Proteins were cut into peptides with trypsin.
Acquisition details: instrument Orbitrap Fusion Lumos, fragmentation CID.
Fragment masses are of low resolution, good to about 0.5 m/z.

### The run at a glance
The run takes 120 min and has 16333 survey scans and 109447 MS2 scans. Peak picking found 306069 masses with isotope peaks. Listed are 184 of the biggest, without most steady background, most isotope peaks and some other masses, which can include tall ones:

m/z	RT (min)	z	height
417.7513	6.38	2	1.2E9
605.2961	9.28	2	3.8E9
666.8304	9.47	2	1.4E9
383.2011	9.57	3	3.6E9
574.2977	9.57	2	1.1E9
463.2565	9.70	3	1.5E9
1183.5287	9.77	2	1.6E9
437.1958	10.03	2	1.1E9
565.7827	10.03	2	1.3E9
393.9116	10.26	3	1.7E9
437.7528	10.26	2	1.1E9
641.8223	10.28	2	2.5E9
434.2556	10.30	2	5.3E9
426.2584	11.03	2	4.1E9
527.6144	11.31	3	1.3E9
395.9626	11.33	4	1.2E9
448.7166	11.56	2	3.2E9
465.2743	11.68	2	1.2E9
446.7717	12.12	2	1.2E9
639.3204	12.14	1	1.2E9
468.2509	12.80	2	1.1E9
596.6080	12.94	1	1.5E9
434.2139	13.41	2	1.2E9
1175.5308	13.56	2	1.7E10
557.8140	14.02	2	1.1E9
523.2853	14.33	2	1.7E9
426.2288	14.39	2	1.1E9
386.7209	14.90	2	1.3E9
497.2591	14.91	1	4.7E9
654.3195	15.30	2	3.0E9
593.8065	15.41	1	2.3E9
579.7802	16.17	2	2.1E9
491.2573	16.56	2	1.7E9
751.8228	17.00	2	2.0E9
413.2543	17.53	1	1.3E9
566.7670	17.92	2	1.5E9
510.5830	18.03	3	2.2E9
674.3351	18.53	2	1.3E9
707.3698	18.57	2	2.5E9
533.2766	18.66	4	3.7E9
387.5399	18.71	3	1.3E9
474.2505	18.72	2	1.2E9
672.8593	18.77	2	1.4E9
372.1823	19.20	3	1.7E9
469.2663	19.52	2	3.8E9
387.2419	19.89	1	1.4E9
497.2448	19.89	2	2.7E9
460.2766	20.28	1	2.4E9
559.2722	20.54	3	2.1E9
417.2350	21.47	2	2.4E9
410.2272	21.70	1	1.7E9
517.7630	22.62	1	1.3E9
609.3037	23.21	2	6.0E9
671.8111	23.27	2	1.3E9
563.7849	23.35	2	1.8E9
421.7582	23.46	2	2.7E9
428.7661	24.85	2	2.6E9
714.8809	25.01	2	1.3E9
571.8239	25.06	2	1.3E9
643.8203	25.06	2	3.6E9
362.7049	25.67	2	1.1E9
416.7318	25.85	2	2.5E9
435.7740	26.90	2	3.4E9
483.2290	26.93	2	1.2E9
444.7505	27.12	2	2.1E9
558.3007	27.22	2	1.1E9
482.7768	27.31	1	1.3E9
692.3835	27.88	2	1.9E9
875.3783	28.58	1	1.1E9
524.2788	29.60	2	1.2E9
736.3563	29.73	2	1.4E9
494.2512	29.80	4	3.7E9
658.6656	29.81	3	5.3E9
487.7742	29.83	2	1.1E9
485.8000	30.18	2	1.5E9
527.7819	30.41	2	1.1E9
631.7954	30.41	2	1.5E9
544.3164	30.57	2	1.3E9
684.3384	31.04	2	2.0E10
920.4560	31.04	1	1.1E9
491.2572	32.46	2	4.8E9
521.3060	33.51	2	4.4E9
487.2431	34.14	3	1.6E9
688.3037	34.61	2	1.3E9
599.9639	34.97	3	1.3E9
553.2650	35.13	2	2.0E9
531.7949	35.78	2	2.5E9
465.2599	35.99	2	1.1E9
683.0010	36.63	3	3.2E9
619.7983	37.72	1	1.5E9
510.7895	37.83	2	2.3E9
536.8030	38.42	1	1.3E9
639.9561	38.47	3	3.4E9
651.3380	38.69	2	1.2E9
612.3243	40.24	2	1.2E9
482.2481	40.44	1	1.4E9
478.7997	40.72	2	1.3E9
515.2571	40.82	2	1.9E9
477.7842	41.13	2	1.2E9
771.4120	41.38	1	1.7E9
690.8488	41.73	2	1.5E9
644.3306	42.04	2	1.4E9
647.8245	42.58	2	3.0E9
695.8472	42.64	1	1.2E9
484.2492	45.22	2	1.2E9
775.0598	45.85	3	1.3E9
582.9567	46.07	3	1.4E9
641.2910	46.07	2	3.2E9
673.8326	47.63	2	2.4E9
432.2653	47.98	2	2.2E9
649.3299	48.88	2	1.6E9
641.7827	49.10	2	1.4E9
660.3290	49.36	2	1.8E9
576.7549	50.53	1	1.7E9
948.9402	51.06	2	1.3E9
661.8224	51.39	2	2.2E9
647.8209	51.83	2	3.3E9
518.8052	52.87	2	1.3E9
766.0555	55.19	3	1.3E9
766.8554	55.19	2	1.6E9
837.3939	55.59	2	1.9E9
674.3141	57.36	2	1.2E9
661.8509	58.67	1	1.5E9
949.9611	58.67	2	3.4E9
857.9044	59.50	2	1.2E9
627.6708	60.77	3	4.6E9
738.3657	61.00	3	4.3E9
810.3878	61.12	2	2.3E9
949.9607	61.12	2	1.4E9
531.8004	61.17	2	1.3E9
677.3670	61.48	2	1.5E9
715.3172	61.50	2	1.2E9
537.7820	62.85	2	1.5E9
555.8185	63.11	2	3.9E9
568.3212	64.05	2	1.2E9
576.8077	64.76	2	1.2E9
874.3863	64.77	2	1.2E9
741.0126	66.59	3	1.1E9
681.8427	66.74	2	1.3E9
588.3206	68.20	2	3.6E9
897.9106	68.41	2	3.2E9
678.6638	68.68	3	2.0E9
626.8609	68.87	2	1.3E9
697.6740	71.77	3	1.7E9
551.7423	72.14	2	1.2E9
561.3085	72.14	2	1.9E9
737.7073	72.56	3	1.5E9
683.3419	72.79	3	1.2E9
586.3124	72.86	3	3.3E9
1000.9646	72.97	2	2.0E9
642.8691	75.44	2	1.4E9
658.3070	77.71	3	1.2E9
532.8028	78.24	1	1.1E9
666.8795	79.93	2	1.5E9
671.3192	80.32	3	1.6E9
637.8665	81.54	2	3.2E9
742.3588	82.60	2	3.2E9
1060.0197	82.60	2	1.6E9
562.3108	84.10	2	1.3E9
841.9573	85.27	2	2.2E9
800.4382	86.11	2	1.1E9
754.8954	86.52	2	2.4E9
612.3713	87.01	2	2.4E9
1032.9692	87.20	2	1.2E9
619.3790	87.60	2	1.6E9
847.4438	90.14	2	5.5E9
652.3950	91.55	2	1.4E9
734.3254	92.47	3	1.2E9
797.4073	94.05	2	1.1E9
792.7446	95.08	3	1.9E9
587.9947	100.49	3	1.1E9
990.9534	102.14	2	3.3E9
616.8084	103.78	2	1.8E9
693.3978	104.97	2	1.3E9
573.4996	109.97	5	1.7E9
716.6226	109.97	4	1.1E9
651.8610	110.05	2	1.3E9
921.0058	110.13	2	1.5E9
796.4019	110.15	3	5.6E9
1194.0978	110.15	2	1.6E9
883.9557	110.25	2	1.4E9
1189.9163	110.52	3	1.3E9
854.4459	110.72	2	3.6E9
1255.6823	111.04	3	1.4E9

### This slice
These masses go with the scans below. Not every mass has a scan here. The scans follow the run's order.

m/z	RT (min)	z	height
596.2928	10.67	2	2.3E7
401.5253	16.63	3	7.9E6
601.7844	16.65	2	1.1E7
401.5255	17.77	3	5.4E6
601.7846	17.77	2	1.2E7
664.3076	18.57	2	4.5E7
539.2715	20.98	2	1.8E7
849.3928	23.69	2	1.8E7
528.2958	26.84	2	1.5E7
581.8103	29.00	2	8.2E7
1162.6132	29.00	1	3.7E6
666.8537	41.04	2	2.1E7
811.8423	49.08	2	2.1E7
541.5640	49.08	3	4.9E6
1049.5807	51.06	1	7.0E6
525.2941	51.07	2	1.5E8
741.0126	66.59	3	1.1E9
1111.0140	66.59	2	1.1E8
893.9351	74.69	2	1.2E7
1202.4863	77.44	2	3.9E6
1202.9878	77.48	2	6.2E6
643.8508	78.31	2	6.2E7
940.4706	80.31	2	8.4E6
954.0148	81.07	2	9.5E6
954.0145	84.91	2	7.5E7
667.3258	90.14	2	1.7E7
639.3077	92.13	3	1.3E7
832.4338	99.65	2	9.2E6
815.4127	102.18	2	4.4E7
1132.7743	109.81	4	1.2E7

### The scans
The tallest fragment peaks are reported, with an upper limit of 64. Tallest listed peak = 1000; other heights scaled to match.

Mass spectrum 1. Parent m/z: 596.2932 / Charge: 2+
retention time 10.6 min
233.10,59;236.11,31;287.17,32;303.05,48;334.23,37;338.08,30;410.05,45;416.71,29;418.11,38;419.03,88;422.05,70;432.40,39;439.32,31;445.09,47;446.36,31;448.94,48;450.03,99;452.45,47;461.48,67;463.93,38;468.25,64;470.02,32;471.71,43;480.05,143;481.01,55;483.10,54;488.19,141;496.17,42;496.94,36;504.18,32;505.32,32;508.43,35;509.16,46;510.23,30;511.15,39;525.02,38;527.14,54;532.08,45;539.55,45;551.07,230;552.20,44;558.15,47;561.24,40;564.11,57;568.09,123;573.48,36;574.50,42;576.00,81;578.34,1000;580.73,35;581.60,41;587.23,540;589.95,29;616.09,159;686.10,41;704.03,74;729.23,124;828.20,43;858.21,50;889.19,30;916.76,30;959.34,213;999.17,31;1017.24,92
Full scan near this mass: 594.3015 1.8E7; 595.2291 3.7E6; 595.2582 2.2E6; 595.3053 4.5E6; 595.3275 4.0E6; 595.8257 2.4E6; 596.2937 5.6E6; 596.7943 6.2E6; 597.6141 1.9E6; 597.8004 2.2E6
Suggested sequence: unknown

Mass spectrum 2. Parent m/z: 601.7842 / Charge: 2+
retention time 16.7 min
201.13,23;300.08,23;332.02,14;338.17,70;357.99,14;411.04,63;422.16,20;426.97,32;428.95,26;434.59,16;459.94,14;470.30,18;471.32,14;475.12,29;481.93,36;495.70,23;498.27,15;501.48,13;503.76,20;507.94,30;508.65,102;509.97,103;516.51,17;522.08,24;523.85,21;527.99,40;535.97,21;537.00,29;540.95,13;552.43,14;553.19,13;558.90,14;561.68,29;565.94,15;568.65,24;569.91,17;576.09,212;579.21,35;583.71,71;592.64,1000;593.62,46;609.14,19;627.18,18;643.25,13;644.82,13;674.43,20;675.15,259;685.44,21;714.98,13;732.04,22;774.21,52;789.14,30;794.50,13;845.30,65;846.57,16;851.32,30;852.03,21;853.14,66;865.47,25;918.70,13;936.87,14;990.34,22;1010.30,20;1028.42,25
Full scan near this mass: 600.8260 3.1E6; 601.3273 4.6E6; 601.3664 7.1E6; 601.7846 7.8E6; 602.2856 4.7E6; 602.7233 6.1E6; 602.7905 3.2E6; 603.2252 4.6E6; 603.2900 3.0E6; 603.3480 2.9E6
Suggested sequence: EC(nem)AVVTHYR 99%
Fragment assignments:
* 475.12 = y(3)
* 576.09 = y(4)
* 675.15 = y(5)
* 774.21 = y(6)
* 845.30 = y(7)
* 428.95 = b(3)
* 527.99 = b(4)
* 1028.42 = b(8)
* 411.04 = b(3)-H2O
* 509.97 = b(4)-H2O
* 592.64 = p-H2O²⁺

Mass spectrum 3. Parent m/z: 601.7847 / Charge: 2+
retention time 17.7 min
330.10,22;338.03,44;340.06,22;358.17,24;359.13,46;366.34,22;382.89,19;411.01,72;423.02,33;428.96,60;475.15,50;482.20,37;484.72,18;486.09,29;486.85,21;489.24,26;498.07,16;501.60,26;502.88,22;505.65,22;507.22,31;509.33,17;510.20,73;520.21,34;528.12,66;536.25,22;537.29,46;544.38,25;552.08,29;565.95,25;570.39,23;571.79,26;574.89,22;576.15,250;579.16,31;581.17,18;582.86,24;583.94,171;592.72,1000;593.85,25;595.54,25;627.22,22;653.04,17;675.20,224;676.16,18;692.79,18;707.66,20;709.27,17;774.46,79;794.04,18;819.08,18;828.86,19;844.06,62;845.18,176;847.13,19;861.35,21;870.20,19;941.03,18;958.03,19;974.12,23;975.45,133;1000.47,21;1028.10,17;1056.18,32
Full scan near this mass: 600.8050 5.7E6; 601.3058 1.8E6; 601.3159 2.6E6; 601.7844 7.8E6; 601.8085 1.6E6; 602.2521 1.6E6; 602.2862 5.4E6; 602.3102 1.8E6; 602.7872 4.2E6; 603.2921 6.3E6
Same precursor as scan 2. Shared peaks include that scan's b(3), b(4), y(3), y(4), y(5) and y(7).
Suggested sequence: EC(nem)AVVTHYR 99%
Fragment assignments:
* 338.03 = y(2)
* 475.15 = y(3)
* 576.15 = y(4)
* 675.20 = y(5)
* 845.18 = y(7)
* 428.96 = b(3)
* 528.12 = b(4)
* 627.22 = b(5)
* 340.06 = b(2)-H2O
* 411.01 = b(3)-H2O
* 592.72 = p-H2O²⁺
* 676.16 = y(5)+i

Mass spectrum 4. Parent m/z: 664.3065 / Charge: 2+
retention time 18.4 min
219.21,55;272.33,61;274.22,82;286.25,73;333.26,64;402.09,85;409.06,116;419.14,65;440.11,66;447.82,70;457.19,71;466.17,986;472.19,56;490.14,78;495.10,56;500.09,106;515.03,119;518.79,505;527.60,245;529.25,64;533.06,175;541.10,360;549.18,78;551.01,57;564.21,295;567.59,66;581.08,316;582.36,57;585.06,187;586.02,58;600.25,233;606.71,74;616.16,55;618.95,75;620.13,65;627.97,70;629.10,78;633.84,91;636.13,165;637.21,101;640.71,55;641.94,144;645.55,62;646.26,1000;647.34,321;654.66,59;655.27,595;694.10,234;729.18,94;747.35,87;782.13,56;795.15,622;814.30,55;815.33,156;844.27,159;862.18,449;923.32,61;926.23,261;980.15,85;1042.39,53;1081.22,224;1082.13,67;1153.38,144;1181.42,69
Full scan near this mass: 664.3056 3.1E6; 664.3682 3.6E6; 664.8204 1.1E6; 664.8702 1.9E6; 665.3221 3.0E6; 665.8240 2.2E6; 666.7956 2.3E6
Suggested sequence: TGDQMTLDGPHR 99%
Fragment assignments:
* 409.06 = y(3)
* 466.17 = y(4)
* 581.08 = y(5)
* 694.10 = y(6)
* 795.15 = y(7)
* 926.23 = y(8)
* 527.60 = y(9)²⁺
* 585.06 = y(10)²⁺
* 402.09 = b(4)
* 533.06 = b(5)
* 633.84 = b(6)
* 747.35 = b(7)
* 862.18 = b(8)
* 1153.38 = b(11)
* 564.21 = y(5)-NH3
* 518.79 = y(9)-H2O²⁺
* 515.03 = b(5)-H2O
* 616.16 = b(6)-H2O
* 729.18 = b(7)-H2O
* 844.27 = b(8)-H2O
* 655.27 = p-H2O²⁺

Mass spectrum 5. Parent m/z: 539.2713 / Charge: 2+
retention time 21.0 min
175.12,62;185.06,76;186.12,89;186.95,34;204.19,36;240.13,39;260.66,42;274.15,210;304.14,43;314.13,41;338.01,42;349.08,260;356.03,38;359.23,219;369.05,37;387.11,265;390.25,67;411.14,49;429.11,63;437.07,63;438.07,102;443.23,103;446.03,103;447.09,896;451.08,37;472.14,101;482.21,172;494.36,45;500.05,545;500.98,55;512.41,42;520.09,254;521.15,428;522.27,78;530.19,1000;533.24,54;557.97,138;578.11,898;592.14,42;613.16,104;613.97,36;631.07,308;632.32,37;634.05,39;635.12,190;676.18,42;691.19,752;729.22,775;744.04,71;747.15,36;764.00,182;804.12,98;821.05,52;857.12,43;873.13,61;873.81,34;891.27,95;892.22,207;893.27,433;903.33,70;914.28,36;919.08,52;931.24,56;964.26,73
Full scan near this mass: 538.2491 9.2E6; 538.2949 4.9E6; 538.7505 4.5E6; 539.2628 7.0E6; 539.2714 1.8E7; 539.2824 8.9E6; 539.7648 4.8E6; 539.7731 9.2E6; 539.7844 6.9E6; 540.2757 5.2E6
Suggested sequence: TGDILMGNTR 99%
Fragment assignments:
* 175.12 = y(1)
* 390.25 = y(3)
* 447.09 = y(4)
* 578.11 = y(5)
* 691.19 = y(6)
* 804.12 = y(7)
* 274.15 = b(3)
* 387.11 = b(4)
* 500.05 = b(5)
* 631.07 = b(6)
* 903.33 = b(9)
* 429.11 = y(4)-H2O
* 369.05 = b(4)-H2O
* 482.21 = b(5)-H2O
* 613.16 = b(6)-H2O
* 359.23 = a(4)
* 472.14 = a(5)
* 530.19 = p-H2O²⁺
* 500.98 = b(5)+i
* 613.97 = b(6)-H2O+i

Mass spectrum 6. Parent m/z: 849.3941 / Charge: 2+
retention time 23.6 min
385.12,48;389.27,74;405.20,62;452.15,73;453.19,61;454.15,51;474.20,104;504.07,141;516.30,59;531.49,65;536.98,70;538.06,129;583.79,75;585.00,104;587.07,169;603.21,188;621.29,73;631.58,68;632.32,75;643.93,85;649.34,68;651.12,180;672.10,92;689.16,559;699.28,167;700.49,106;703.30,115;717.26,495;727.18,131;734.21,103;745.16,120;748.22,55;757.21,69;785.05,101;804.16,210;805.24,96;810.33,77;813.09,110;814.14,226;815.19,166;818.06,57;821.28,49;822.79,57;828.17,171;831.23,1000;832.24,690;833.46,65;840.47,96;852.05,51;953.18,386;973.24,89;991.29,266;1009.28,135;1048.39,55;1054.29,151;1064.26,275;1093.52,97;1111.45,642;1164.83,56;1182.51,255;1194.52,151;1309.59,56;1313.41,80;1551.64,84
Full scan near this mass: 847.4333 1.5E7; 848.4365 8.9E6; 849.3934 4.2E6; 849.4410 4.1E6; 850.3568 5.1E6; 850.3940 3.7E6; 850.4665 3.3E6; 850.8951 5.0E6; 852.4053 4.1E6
Suggested sequence: AIAEMAGTTYGQDNQK 99%
Fragment assignments:
* 504.07 = y(4)
* 632.32 = y(5)
* 689.16 = y(6)
* 953.18 = y(8)
* 1054.29 = y(9)
* 1111.45 = y(10)
* 1182.51 = y(11)
* 1313.41 = y(12)
* 757.21 = y(14)²⁺
* 385.12 = b(4)
* 587.07 = b(6)
* 745.16 = b(8)
* 1009.28 = b(10)
* 1194.52 = b(12)
* 1309.59 = b(13)
* 1551.64 = b(15)
* 672.10 = y(6)-NH3
* 748.22 = y(14)-H2O²⁺
* 727.18 = b(8)-H2O
* 828.17 = b(9)-H2O
* 991.29 = b(10)-H2O
* 1048.39 = b(11)-H2O
* 840.47 = p-H2O²⁺

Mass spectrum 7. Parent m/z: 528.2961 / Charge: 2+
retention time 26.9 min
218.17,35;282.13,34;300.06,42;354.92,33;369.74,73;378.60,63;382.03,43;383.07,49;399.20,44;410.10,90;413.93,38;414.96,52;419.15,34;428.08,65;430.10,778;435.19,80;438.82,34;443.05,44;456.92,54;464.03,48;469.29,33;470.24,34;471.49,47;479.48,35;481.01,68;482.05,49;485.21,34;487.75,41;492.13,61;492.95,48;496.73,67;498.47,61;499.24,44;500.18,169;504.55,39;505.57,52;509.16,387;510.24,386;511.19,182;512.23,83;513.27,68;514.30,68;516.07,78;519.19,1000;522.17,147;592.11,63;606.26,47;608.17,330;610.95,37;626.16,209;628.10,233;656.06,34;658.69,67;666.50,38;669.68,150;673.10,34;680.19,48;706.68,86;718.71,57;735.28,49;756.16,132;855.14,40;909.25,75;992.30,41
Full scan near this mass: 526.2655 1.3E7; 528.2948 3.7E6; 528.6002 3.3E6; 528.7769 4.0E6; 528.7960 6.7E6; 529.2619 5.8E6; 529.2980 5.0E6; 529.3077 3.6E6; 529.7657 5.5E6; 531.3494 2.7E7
Suggested sequence: EGIQVVPSAR 99%
Fragment assignments:
* 430.10 = y(4)
* 628.10 = y(6)
* 756.16 = y(7)
* 378.60 = y(7)²⁺
* 435.19 = y(8)²⁺
* 300.06 = b(3)
* 428.08 = b(4)
* 626.16 = b(6)
* 410.10 = b(4)-H2O
* 509.16 = b(5)-H2O
* 608.17 = b(6)-H2O
* 519.19 = p-H2O²⁺

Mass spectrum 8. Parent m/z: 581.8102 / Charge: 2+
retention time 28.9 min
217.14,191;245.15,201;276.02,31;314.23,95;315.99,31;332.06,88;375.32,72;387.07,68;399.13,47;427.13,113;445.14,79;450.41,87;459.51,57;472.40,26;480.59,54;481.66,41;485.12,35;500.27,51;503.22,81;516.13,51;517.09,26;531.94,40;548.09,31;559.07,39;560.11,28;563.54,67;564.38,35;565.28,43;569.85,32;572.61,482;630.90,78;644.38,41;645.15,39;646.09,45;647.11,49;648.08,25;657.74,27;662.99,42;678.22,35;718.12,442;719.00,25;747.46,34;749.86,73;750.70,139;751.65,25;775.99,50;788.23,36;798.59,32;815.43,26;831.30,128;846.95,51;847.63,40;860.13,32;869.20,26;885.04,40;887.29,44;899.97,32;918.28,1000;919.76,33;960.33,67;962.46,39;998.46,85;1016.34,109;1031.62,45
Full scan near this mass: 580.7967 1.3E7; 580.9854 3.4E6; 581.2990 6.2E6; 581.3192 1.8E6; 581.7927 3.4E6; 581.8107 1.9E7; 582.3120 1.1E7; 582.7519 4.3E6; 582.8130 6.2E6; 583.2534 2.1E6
Suggested sequence: MLSISQQVEK 99%
Fragment assignments:
* 276.02 = y(2)
* 503.22 = y(4)
* 718.12 = y(6)
* 831.30 = y(7)
* 918.28 = y(8)
* 245.15 = b(2)
* 332.06 = b(3)
* 445.14 = b(4)
* 788.23 = b(7)
* 887.29 = b(8)
* 1016.34 = b(9)
* 485.12 = y(4)-H2O
* 314.23 = b(3)-H2O
* 427.13 = b(4)-H2O
* 998.46 = b(9)-H2O
* 217.14 = a(2)
* 572.61 = p-H2O²⁺
* 719.00 = y(6)+i

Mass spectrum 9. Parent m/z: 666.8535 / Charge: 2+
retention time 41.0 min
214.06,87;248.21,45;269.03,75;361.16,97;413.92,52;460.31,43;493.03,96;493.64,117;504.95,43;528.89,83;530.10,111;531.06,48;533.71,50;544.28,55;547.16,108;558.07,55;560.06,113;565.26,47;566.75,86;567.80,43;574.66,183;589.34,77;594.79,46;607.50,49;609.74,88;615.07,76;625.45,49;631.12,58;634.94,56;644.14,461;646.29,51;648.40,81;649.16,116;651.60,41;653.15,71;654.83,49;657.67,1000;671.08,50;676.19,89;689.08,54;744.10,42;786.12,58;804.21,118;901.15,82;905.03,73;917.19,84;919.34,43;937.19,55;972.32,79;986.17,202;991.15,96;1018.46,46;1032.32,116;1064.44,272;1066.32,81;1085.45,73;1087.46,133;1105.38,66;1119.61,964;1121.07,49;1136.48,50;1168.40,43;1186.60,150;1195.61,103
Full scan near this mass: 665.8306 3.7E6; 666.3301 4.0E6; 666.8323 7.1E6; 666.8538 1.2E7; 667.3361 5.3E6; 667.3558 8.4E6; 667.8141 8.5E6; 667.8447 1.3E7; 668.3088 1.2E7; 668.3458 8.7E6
Suggested sequence: NVSDLQESVLTK 99%
Fragment assignments:
* 361.16 = y(3)
* 460.31 = y(4)
* 547.16 = y(5)
* 676.19 = y(6)
* 804.21 = y(7)
* 917.19 = y(8)
* 1032.32 = y(9)
* 1119.61 = y(10)
* 560.06 = y(10)²⁺
* 609.74 = y(11)²⁺
* 214.06 = b(2)
* 528.89 = b(5)
* 972.32 = b(9)
* 1085.45 = b(10)
* 1186.60 = b(11)
* 530.10 = y(5)-NH3
* 1168.40 = b(11)-H2O
* 657.67 = p-H2O²⁺
* 531.06 = y(5)-NH3+i

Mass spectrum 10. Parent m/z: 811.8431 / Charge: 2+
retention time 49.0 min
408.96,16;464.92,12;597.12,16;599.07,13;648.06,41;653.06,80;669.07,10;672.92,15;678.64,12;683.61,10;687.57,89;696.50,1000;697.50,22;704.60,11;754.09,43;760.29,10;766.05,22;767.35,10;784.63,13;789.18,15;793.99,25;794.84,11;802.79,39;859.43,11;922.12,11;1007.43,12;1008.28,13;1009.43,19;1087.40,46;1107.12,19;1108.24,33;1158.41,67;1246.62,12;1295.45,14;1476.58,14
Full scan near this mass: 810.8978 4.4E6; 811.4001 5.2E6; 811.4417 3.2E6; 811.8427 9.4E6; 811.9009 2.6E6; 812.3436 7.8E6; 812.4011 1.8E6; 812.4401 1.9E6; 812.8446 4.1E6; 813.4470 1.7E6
Suggested sequence: DDPHAC(nem)YSTVFDK 99%
Fragment assignments:
* 696.50 = y(6)
* 1087.40 = y(8)
* 1158.41 = y(9)
* 648.06 = y(10)²⁺
* 754.09 = y(12)²⁺
* 687.57 = y(11)-H2O²⁺
* 802.79 = p-H2O²⁺
* 697.50 = y(6)+i

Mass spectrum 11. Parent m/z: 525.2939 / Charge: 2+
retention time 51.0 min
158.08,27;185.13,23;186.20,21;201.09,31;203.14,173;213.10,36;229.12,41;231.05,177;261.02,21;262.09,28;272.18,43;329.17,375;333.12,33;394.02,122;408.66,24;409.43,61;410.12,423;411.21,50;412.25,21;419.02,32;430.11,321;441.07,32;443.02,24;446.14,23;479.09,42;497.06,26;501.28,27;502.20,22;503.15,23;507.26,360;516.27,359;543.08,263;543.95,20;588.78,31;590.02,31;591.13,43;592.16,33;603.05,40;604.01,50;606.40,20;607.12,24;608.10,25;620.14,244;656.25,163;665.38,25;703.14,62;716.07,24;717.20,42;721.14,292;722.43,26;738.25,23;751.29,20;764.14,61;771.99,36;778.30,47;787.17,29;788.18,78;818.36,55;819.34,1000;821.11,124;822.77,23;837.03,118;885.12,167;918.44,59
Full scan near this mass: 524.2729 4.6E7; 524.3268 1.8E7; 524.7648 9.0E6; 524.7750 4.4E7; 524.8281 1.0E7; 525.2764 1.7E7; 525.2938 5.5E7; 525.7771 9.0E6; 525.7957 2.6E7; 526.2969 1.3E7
Suggested sequence: MVYLITGPR 99%
Fragment assignments:
* 329.17 = y(3)
* 430.11 = y(4)
* 543.08 = y(5)
* 656.25 = y(6)
* 819.34 = y(7)
* 410.12 = y(7)²⁺
* 918.44 = y(8)
* 231.05 = b(2)
* 394.02 = b(3)
* 507.26 = b(4)
* 620.14 = b(5)
* 721.14 = b(6)
* 778.30 = b(7)
* 203.14 = a(2)
* 516.27 = p-H2O²⁺
* 543.95 = y(5)+i

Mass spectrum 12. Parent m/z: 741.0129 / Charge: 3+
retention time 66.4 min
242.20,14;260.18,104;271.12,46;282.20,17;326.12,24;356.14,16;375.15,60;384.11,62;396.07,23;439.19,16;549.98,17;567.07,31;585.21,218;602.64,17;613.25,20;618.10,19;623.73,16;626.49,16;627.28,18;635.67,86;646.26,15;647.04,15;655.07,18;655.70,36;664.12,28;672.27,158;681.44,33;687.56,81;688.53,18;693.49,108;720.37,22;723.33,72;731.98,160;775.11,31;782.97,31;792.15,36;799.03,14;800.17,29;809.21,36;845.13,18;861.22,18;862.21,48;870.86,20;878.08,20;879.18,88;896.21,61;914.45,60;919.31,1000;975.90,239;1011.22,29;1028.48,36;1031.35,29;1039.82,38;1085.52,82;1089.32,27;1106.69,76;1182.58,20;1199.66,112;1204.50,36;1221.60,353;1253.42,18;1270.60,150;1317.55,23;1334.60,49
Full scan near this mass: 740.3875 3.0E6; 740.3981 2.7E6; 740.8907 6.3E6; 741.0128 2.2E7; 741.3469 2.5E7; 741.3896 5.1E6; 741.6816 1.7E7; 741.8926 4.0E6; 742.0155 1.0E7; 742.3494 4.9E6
Suggested sequence: AAQLPYDVQHADIDYMDQK 95%
Fragment assignments:
* 731.98 = y(12)²⁺
* 919.31 = y(15)²⁺
* 975.90 = y(16)²⁺
* 271.12 = b(3)
* 384.11 = b(4)

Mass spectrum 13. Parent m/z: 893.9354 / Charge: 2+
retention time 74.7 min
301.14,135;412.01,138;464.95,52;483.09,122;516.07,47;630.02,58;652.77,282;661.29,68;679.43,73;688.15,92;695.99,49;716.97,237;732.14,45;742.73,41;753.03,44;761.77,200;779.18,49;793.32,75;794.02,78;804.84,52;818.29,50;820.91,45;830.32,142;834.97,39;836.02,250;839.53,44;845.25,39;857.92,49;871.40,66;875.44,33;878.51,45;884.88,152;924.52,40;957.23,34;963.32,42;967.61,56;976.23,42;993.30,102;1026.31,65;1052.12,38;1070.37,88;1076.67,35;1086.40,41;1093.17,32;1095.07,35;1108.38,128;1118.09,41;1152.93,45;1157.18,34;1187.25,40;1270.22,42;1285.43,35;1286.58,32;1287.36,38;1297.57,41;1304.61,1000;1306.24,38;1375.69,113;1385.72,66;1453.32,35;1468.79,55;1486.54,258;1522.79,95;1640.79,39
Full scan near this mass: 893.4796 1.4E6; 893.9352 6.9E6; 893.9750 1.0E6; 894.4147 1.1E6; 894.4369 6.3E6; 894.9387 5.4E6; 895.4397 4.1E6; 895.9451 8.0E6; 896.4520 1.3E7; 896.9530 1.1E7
Suggested sequence: TYFAPVDYISNNTPGK 99%
Fragment assignments:
* 301.14 = y(3)
* 516.07 = y(5)
* 630.02 = y(6)
* 716.97 = y(7)
* 830.32 = y(8)
* 993.30 = y(9)
* 1108.38 = y(10)
* 1304.61 = y(12)
* 652.77 = y(12)²⁺
* 1375.69 = y(13)
* 688.15 = y(13)²⁺
* 1522.79 = y(14)
* 761.77 = y(14)²⁺
* 412.01 = b(3)
* 483.09 = b(4)
* 957.23 = b(8)
* 1070.37 = b(9)
* 1486.54 = b(13)
* 1640.79 = b(15)
* 464.95 = b(4)-H2O
* 661.29 = b(6)-H2O
* 884.88 = p-H2O²⁺

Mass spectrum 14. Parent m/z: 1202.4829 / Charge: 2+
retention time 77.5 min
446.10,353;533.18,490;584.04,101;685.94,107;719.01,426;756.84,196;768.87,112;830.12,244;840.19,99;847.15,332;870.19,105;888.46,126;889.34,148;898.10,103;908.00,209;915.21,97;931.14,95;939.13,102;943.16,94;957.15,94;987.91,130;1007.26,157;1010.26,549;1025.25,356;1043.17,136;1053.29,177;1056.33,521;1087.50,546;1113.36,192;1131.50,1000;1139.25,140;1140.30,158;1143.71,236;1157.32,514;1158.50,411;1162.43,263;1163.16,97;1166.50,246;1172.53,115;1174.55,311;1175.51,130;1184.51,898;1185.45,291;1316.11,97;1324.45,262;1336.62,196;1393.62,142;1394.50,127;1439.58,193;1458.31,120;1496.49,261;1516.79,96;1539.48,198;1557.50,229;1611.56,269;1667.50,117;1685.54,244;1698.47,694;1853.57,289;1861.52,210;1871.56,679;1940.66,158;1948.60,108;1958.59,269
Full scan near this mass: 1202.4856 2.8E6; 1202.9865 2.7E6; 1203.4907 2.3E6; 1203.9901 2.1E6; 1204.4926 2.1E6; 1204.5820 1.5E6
Suggested sequence: YEYSYSDGDQWYQWSPDSK 99%
Fragment assignments:
* 446.10 = y(4)
* 533.18 = y(5)
* 719.01 = y(6)
* 847.15 = y(7)
* 1010.26 = y(8)
* 1324.45 = y(10)
* 1439.58 = y(11)
* 1496.49 = y(12)
* 1611.56 = y(13)
* 1698.47 = y(14)
* 1861.52 = y(15)
* 1948.60 = y(16)
* 1056.33 = y(17)²⁺
* 1557.50 = b(12)
* 1685.54 = b(13)
* 1871.56 = b(14)
* 1958.59 = b(15)
* 1539.48 = b(12)-H2O
* 1667.50 = b(13)-H2O
* 1853.57 = b(14)-H2O
* 1940.66 = b(15)-H2O

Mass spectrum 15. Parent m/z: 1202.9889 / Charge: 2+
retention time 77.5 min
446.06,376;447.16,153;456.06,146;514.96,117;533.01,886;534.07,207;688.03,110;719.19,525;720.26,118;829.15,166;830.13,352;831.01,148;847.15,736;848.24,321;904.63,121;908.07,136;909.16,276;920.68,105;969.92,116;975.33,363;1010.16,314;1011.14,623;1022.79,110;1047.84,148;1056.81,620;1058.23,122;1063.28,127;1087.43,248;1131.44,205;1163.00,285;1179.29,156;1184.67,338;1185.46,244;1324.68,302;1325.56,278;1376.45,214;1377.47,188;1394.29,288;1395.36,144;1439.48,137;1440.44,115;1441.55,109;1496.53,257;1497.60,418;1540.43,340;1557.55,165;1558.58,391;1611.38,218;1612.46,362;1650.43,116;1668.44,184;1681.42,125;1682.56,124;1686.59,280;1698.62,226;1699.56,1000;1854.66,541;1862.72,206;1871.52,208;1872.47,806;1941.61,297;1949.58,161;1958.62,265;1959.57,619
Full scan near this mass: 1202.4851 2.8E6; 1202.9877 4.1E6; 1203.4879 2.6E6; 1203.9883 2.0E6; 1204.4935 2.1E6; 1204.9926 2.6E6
Compared with scan 14, this peptide measures about 1.01 Da heavier. Shared peaks include scan 14's b(12), y(4), y(5), y(6) and y(17)²⁺.
Suggested sequence: YEYSYSDGDQWYQ(deam)WSPDSK 50%; or YEYSYSDGDQWYQWSPDSK picked at isotope +1 25%; or YEYSYSDGDQ(deam)WYQWSPDSK 15%
Deamidation and a 13C precursor both add about 1 Da.
Fragment assignments (first sequence):
* 446.06 = y(4)
* 533.01 = y(5)
* 719.19 = y(6)
* 1011.14 = y(8)
* 1497.60 = y(12)
* 1612.46 = y(13)
* 1699.56 = y(14)
* 1862.72 = y(15)
* 1949.58 = y(16)
* 975.33 = y(16)²⁺
* 1056.81 = y(17)²⁺
* 456.06 = b(3)
* 908.07 = b(7)
* 1394.29 = b(11)
* 1557.55 = b(12)
* 1686.59 = b(13)
* 1872.47 = b(14)
* 1959.57 = b(15)
* 1179.29 = y(9)-H2O
* 1047.84 = y(17)-H2O²⁺
* 688.03 = b(5)-H2O
* 1376.45 = b(11)-H2O
* 1540.43 = b(12)-NH3
* 1668.44 = b(13)-H2O
* 1941.61 = b(15)-H2O
* 514.96 = a(4) or y(5)-H2O
* 447.16 = y(4)+i
* 534.07 = y(5)+i
* 720.26 = y(6)+i
* 1377.47 = b(11)-H2O+i
* 1395.36 = b(11)+i

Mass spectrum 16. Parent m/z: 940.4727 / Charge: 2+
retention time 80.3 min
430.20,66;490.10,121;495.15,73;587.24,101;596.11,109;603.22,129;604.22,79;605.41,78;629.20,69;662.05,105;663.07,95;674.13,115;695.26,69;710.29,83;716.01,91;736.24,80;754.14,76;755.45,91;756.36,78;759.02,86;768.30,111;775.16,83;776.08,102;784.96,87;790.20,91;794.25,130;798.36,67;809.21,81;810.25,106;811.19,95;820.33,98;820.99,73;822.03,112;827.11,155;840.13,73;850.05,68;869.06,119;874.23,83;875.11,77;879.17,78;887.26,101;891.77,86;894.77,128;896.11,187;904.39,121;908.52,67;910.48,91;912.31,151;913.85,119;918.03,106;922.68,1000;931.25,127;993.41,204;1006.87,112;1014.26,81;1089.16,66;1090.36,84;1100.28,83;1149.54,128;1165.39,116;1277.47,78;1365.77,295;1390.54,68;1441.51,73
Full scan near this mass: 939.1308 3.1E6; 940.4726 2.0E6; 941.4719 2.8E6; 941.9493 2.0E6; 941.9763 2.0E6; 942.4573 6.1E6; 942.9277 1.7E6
Suggested sequence: AEQSVTDGVNYIILSDR 99%
Fragment assignments:
* 490.10 = y(4)
* 603.22 = y(5)
* 993.41 = y(8)
* 1149.54 = y(10)
* 887.26 = b(9)
* 1277.47 = b(12)
* 1390.54 = b(13)
* 931.25 = p-H2O²⁺

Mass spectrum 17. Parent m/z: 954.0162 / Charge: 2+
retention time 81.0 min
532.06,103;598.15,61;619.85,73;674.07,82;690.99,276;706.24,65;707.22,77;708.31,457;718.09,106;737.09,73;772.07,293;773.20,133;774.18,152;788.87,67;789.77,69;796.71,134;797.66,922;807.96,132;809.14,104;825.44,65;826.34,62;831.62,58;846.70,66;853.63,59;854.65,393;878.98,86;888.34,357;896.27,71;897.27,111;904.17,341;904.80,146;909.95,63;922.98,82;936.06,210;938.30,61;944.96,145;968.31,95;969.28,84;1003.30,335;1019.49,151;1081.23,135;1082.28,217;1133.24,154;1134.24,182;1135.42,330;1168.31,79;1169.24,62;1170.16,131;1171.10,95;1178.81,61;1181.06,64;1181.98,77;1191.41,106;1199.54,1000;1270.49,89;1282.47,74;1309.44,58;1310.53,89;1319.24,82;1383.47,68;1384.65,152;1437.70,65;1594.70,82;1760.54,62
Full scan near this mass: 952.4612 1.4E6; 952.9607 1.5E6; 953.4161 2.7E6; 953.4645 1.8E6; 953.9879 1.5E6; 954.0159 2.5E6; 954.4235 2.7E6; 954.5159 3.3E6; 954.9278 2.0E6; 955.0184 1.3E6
Suggested sequence: VVNPLGQPVDGLGELNTGK 99%
Fragment assignments:
* 888.34 = y(9)
* 1003.30 = y(10)
* 1199.54 = y(12)
* 1384.65 = y(14)
* 1594.70 = y(16)
* 797.66 = y(16)²⁺
* 854.65 = y(17)²⁺
* 904.17 = y(18)²⁺
* 708.31 = b(7)
* 1019.49 = b(10)
* 1310.53 = y(13)-NH3
* 788.87 = y(16)-H2O²⁺
* 944.96 = p-H2O²⁺

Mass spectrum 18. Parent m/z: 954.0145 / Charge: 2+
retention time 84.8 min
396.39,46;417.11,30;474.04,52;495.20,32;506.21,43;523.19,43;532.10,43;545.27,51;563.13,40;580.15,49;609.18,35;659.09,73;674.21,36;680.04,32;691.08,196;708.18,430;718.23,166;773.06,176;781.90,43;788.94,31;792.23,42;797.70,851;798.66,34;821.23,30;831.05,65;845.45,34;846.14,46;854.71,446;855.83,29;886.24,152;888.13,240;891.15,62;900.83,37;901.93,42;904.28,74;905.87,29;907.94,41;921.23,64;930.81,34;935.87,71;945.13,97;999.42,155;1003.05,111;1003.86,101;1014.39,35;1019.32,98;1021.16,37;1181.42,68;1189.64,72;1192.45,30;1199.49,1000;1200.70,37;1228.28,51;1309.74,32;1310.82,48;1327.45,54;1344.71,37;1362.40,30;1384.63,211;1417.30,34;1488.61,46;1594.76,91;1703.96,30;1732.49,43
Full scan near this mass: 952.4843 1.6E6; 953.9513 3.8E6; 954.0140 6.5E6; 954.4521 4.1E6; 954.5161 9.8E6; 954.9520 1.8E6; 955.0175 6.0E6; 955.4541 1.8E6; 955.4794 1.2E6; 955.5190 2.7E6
The same precursor as scan 17, but 4 min later. Recurring here: scan 17's b(10), y(9), y(10), y(12), y(14), y(16), y(16)²⁺ and y(17)²⁺.
Suggested sequence: VVNPLGQPVDGLGELNTGK 99%
Fragment assignments:
* 532.10 = y(5)
* 718.23 = y(7)
* 831.05 = y(8)
* 888.13 = y(9)
* 1003.05 = y(10)
* 1199.49 = y(12)
* 1327.45 = y(13)
* 1384.63 = y(14)
* 1594.76 = y(16)
* 797.70 = y(16)²⁺
* 854.71 = y(17)²⁺
* 523.19 = b(5)
* 580.15 = b(6)
* 708.18 = b(7)
* 904.28 = b(9)
* 1019.32 = b(10)
* 1189.64 = b(12)
* 1488.61 = b(15)
* 1181.42 = y(12)-H2O
* 506.21 = b(5)-NH3
* 563.13 = b(6)-NH3
* 691.08 = b(7)-NH3
* 886.24 = b(9)-H2O
* 495.20 = a(5)
* 945.13 = p-H2O²⁺

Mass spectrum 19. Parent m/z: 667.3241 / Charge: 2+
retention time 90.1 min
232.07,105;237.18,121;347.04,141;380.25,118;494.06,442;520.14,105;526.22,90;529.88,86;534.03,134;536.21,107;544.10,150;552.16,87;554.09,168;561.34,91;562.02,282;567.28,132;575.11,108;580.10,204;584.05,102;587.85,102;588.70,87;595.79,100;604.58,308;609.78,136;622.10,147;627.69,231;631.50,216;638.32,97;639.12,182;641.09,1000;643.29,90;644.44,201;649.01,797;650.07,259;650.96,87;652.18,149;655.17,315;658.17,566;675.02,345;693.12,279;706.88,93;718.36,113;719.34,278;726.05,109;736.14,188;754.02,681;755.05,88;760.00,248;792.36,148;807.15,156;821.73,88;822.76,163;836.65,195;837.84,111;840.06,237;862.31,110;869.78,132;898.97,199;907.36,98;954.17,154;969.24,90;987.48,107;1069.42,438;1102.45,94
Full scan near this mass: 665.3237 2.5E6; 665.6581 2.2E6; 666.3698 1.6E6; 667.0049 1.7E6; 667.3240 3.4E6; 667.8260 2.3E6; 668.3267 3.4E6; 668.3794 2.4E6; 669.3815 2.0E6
Suggested sequence: TYDSLLFFDGR 99%
Fragment assignments:
* 232.07 = y(2)
* 347.04 = y(3)
* 494.06 = y(4)
* 641.09 = y(5)
* 754.02 = y(6)
* 954.17 = y(8)
* 1069.42 = y(9)
* 580.10 = b(5)
* 693.12 = b(6)
* 1102.45 = b(9)
* 736.14 = y(6)-H2O
* 562.02 = b(5)-H2O
* 969.24 = b(8)-H2O
* 658.17 = p-H2O²⁺
* 755.05 = y(6)+i

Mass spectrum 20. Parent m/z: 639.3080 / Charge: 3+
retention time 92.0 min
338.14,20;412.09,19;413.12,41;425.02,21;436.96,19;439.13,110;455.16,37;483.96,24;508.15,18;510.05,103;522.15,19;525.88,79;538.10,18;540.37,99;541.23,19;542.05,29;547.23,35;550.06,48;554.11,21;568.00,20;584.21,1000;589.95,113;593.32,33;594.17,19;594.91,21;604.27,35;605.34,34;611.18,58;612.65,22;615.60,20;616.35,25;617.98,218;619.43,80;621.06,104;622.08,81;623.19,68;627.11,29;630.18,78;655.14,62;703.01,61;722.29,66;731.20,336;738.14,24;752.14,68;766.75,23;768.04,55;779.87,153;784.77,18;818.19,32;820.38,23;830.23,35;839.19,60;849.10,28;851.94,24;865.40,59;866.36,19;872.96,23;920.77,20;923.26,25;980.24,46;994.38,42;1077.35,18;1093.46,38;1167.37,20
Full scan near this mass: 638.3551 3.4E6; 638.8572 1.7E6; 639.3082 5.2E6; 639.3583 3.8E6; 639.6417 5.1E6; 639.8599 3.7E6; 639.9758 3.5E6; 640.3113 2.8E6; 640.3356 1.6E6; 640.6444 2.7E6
Suggested sequence: EC(nem)DYISIHVPALDSTK 90%
Fragment assignments:
* 731.20 = y(7)
* 779.87 = y(14)²⁺
* 593.32 = b(9)²⁺
* 616.35 = y(6)-H2O
* 455.16 = b(3)-H2O
* 584.21 = y(11)²⁺ or b(9)-H2O²⁺

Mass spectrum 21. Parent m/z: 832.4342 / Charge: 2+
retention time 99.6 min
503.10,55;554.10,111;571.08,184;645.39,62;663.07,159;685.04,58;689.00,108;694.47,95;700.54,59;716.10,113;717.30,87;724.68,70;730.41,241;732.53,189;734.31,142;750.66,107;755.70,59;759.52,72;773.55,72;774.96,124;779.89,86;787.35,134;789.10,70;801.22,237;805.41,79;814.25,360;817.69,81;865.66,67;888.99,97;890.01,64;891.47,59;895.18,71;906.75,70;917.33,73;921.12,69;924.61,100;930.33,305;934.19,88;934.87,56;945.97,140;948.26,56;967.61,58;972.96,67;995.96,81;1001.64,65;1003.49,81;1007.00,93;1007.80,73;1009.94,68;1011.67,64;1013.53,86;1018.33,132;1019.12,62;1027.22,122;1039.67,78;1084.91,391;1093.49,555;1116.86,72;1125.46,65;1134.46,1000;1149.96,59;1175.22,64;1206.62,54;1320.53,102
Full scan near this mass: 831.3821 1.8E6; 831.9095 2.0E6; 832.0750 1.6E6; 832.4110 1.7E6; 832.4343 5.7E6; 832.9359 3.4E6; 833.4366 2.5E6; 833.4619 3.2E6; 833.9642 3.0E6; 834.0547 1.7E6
Suggested sequence: TLENLYEAPLMLEK 90%
Fragment assignments:
* 730.41 = y(6)
* 801.22 = y(7)
* 930.33 = y(8)
* 1093.49 = y(9)
* 1206.62 = y(10)
* 1320.53 = y(11)
* 571.08 = b(5)
* 734.31 = b(6)
* 934.19 = b(8)
* 503.10 = y(4)-NH3
* 554.10 = b(5)-NH3
* 716.10 = b(6)-H2O
* 917.33 = b(8)-NH3

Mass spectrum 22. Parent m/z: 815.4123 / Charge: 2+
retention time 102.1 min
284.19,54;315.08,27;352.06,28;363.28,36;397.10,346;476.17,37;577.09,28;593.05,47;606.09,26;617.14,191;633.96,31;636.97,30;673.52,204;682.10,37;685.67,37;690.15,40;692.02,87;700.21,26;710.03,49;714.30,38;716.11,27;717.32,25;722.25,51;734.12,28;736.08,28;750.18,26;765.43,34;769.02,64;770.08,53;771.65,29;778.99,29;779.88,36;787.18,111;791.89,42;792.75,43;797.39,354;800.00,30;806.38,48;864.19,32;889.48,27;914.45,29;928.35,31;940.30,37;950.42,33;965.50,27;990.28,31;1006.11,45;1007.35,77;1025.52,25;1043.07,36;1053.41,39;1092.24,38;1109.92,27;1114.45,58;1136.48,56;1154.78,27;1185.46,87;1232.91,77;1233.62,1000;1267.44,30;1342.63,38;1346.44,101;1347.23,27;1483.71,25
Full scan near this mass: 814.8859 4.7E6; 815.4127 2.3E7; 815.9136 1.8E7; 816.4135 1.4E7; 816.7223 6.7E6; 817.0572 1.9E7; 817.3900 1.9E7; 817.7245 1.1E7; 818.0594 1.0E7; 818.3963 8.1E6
Suggested sequence: WPIPEGMELTISEK 99%
Fragment assignments:
* 363.28 = y(3)
* 577.09 = y(5)
* 690.15 = y(6)
* 950.42 = y(8)
* 1007.35 = y(9)
* 1233.62 = y(11)
* 617.14 = y(11)²⁺
* 1346.44 = y(12)
* 722.25 = y(13)²⁺
* 284.19 = b(2)
* 397.10 = b(3)
* 940.30 = b(8)
* 1053.41 = b(9)
* 1267.44 = b(11)
* 1483.71 = b(13)
* 673.52 = y(12)²⁺ or y(6)-NH3
* 806.38 = p-H2O²⁺

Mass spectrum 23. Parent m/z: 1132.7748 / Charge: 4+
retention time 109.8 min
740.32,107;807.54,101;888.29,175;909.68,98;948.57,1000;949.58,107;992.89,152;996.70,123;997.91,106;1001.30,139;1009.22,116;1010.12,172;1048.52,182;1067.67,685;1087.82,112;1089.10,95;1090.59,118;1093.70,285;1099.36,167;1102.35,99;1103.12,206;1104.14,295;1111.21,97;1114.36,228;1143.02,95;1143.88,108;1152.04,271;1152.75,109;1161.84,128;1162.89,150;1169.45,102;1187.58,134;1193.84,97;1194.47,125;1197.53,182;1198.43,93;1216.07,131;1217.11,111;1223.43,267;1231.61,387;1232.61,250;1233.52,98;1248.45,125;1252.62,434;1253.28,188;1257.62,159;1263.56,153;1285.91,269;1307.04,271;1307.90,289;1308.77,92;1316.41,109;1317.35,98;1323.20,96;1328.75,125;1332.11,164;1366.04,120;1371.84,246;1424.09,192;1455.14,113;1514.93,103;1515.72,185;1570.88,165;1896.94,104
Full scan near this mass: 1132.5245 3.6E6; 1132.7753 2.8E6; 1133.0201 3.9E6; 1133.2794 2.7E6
Suggested sequence: EEGVEEVSYESFDHNIHMAVQTVPADDEHPADSIVQVFQK picked at isotope +2 85%
Fragment assignments:
* 948.57 = y(8)
* 1231.61 = y(11)
* 1197.53 = y(22)²⁺
* 1263.56 = y(23)²⁺
* 1332.11 = y(24)²⁺
* 888.29 = y(24)³⁺
* 1223.43 = y(32)³⁺
* 1252.62 = y(33)³⁺
* 1152.04 = b(20)²⁺
* 1216.07 = b(21)²⁺
* 1316.41 = b(23)²⁺
* 1099.36 = b(29)³⁺
* 1143.02 = b(20)-H2O²⁺
* 1257.62 = b(22)-H2O²⁺
* 949.58 = y(8)+i
* 1232.61 = y(11)+i

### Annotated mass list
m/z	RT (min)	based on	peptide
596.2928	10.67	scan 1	unassigned
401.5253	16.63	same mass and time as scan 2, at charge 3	EC(nem)AVVTHYR
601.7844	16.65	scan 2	EC(nem)AVVTHYR
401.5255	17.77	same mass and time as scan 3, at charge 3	EC(nem)AVVTHYR
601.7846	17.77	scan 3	EC(nem)AVVTHYR
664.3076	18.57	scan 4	TGDQMTLDGPHR
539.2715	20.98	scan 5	TGDILMGNTR
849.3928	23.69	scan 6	AIAEMAGTTYGQDNQK
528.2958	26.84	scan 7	EGIQVVPSAR
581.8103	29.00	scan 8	MLSISQQVEK
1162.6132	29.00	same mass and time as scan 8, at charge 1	MLSISQQVEK
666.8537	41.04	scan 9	NVSDLQESVLTK
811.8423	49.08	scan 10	DDPHAC(nem)YSTVFDK
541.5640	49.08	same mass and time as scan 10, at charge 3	DDPHAC(nem)YSTVFDK
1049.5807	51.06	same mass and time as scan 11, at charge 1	MVYLITGPR
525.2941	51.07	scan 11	MVYLITGPR
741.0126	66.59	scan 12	AAQLPYDVQHADIDYMDQK
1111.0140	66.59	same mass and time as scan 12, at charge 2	AAQLPYDVQHADIDYMDQK
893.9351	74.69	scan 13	TYFAPVDYISNNTPGK
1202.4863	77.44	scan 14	YEYSYSDGDQWYQWSPDSK
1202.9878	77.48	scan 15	YEYSYSDGDQWYQ(deam)WSPDSK (uncertain)
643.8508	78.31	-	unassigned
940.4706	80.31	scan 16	AEQSVTDGVNYIILSDR
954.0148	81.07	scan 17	VVNPLGQPVDGLGELNTGK
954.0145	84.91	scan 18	VVNPLGQPVDGLGELNTGK
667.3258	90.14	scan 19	TYDSLLFFDGR
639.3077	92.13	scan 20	EC(nem)DYISIHVPALDSTK
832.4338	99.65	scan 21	TLENLYEAPLMLEK
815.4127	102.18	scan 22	WPIPEGMELTISEK
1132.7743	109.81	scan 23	EEGVEEVSYESFDHNIHMAVQTVPADDEHPADSIVQVFQK picked at isotope +2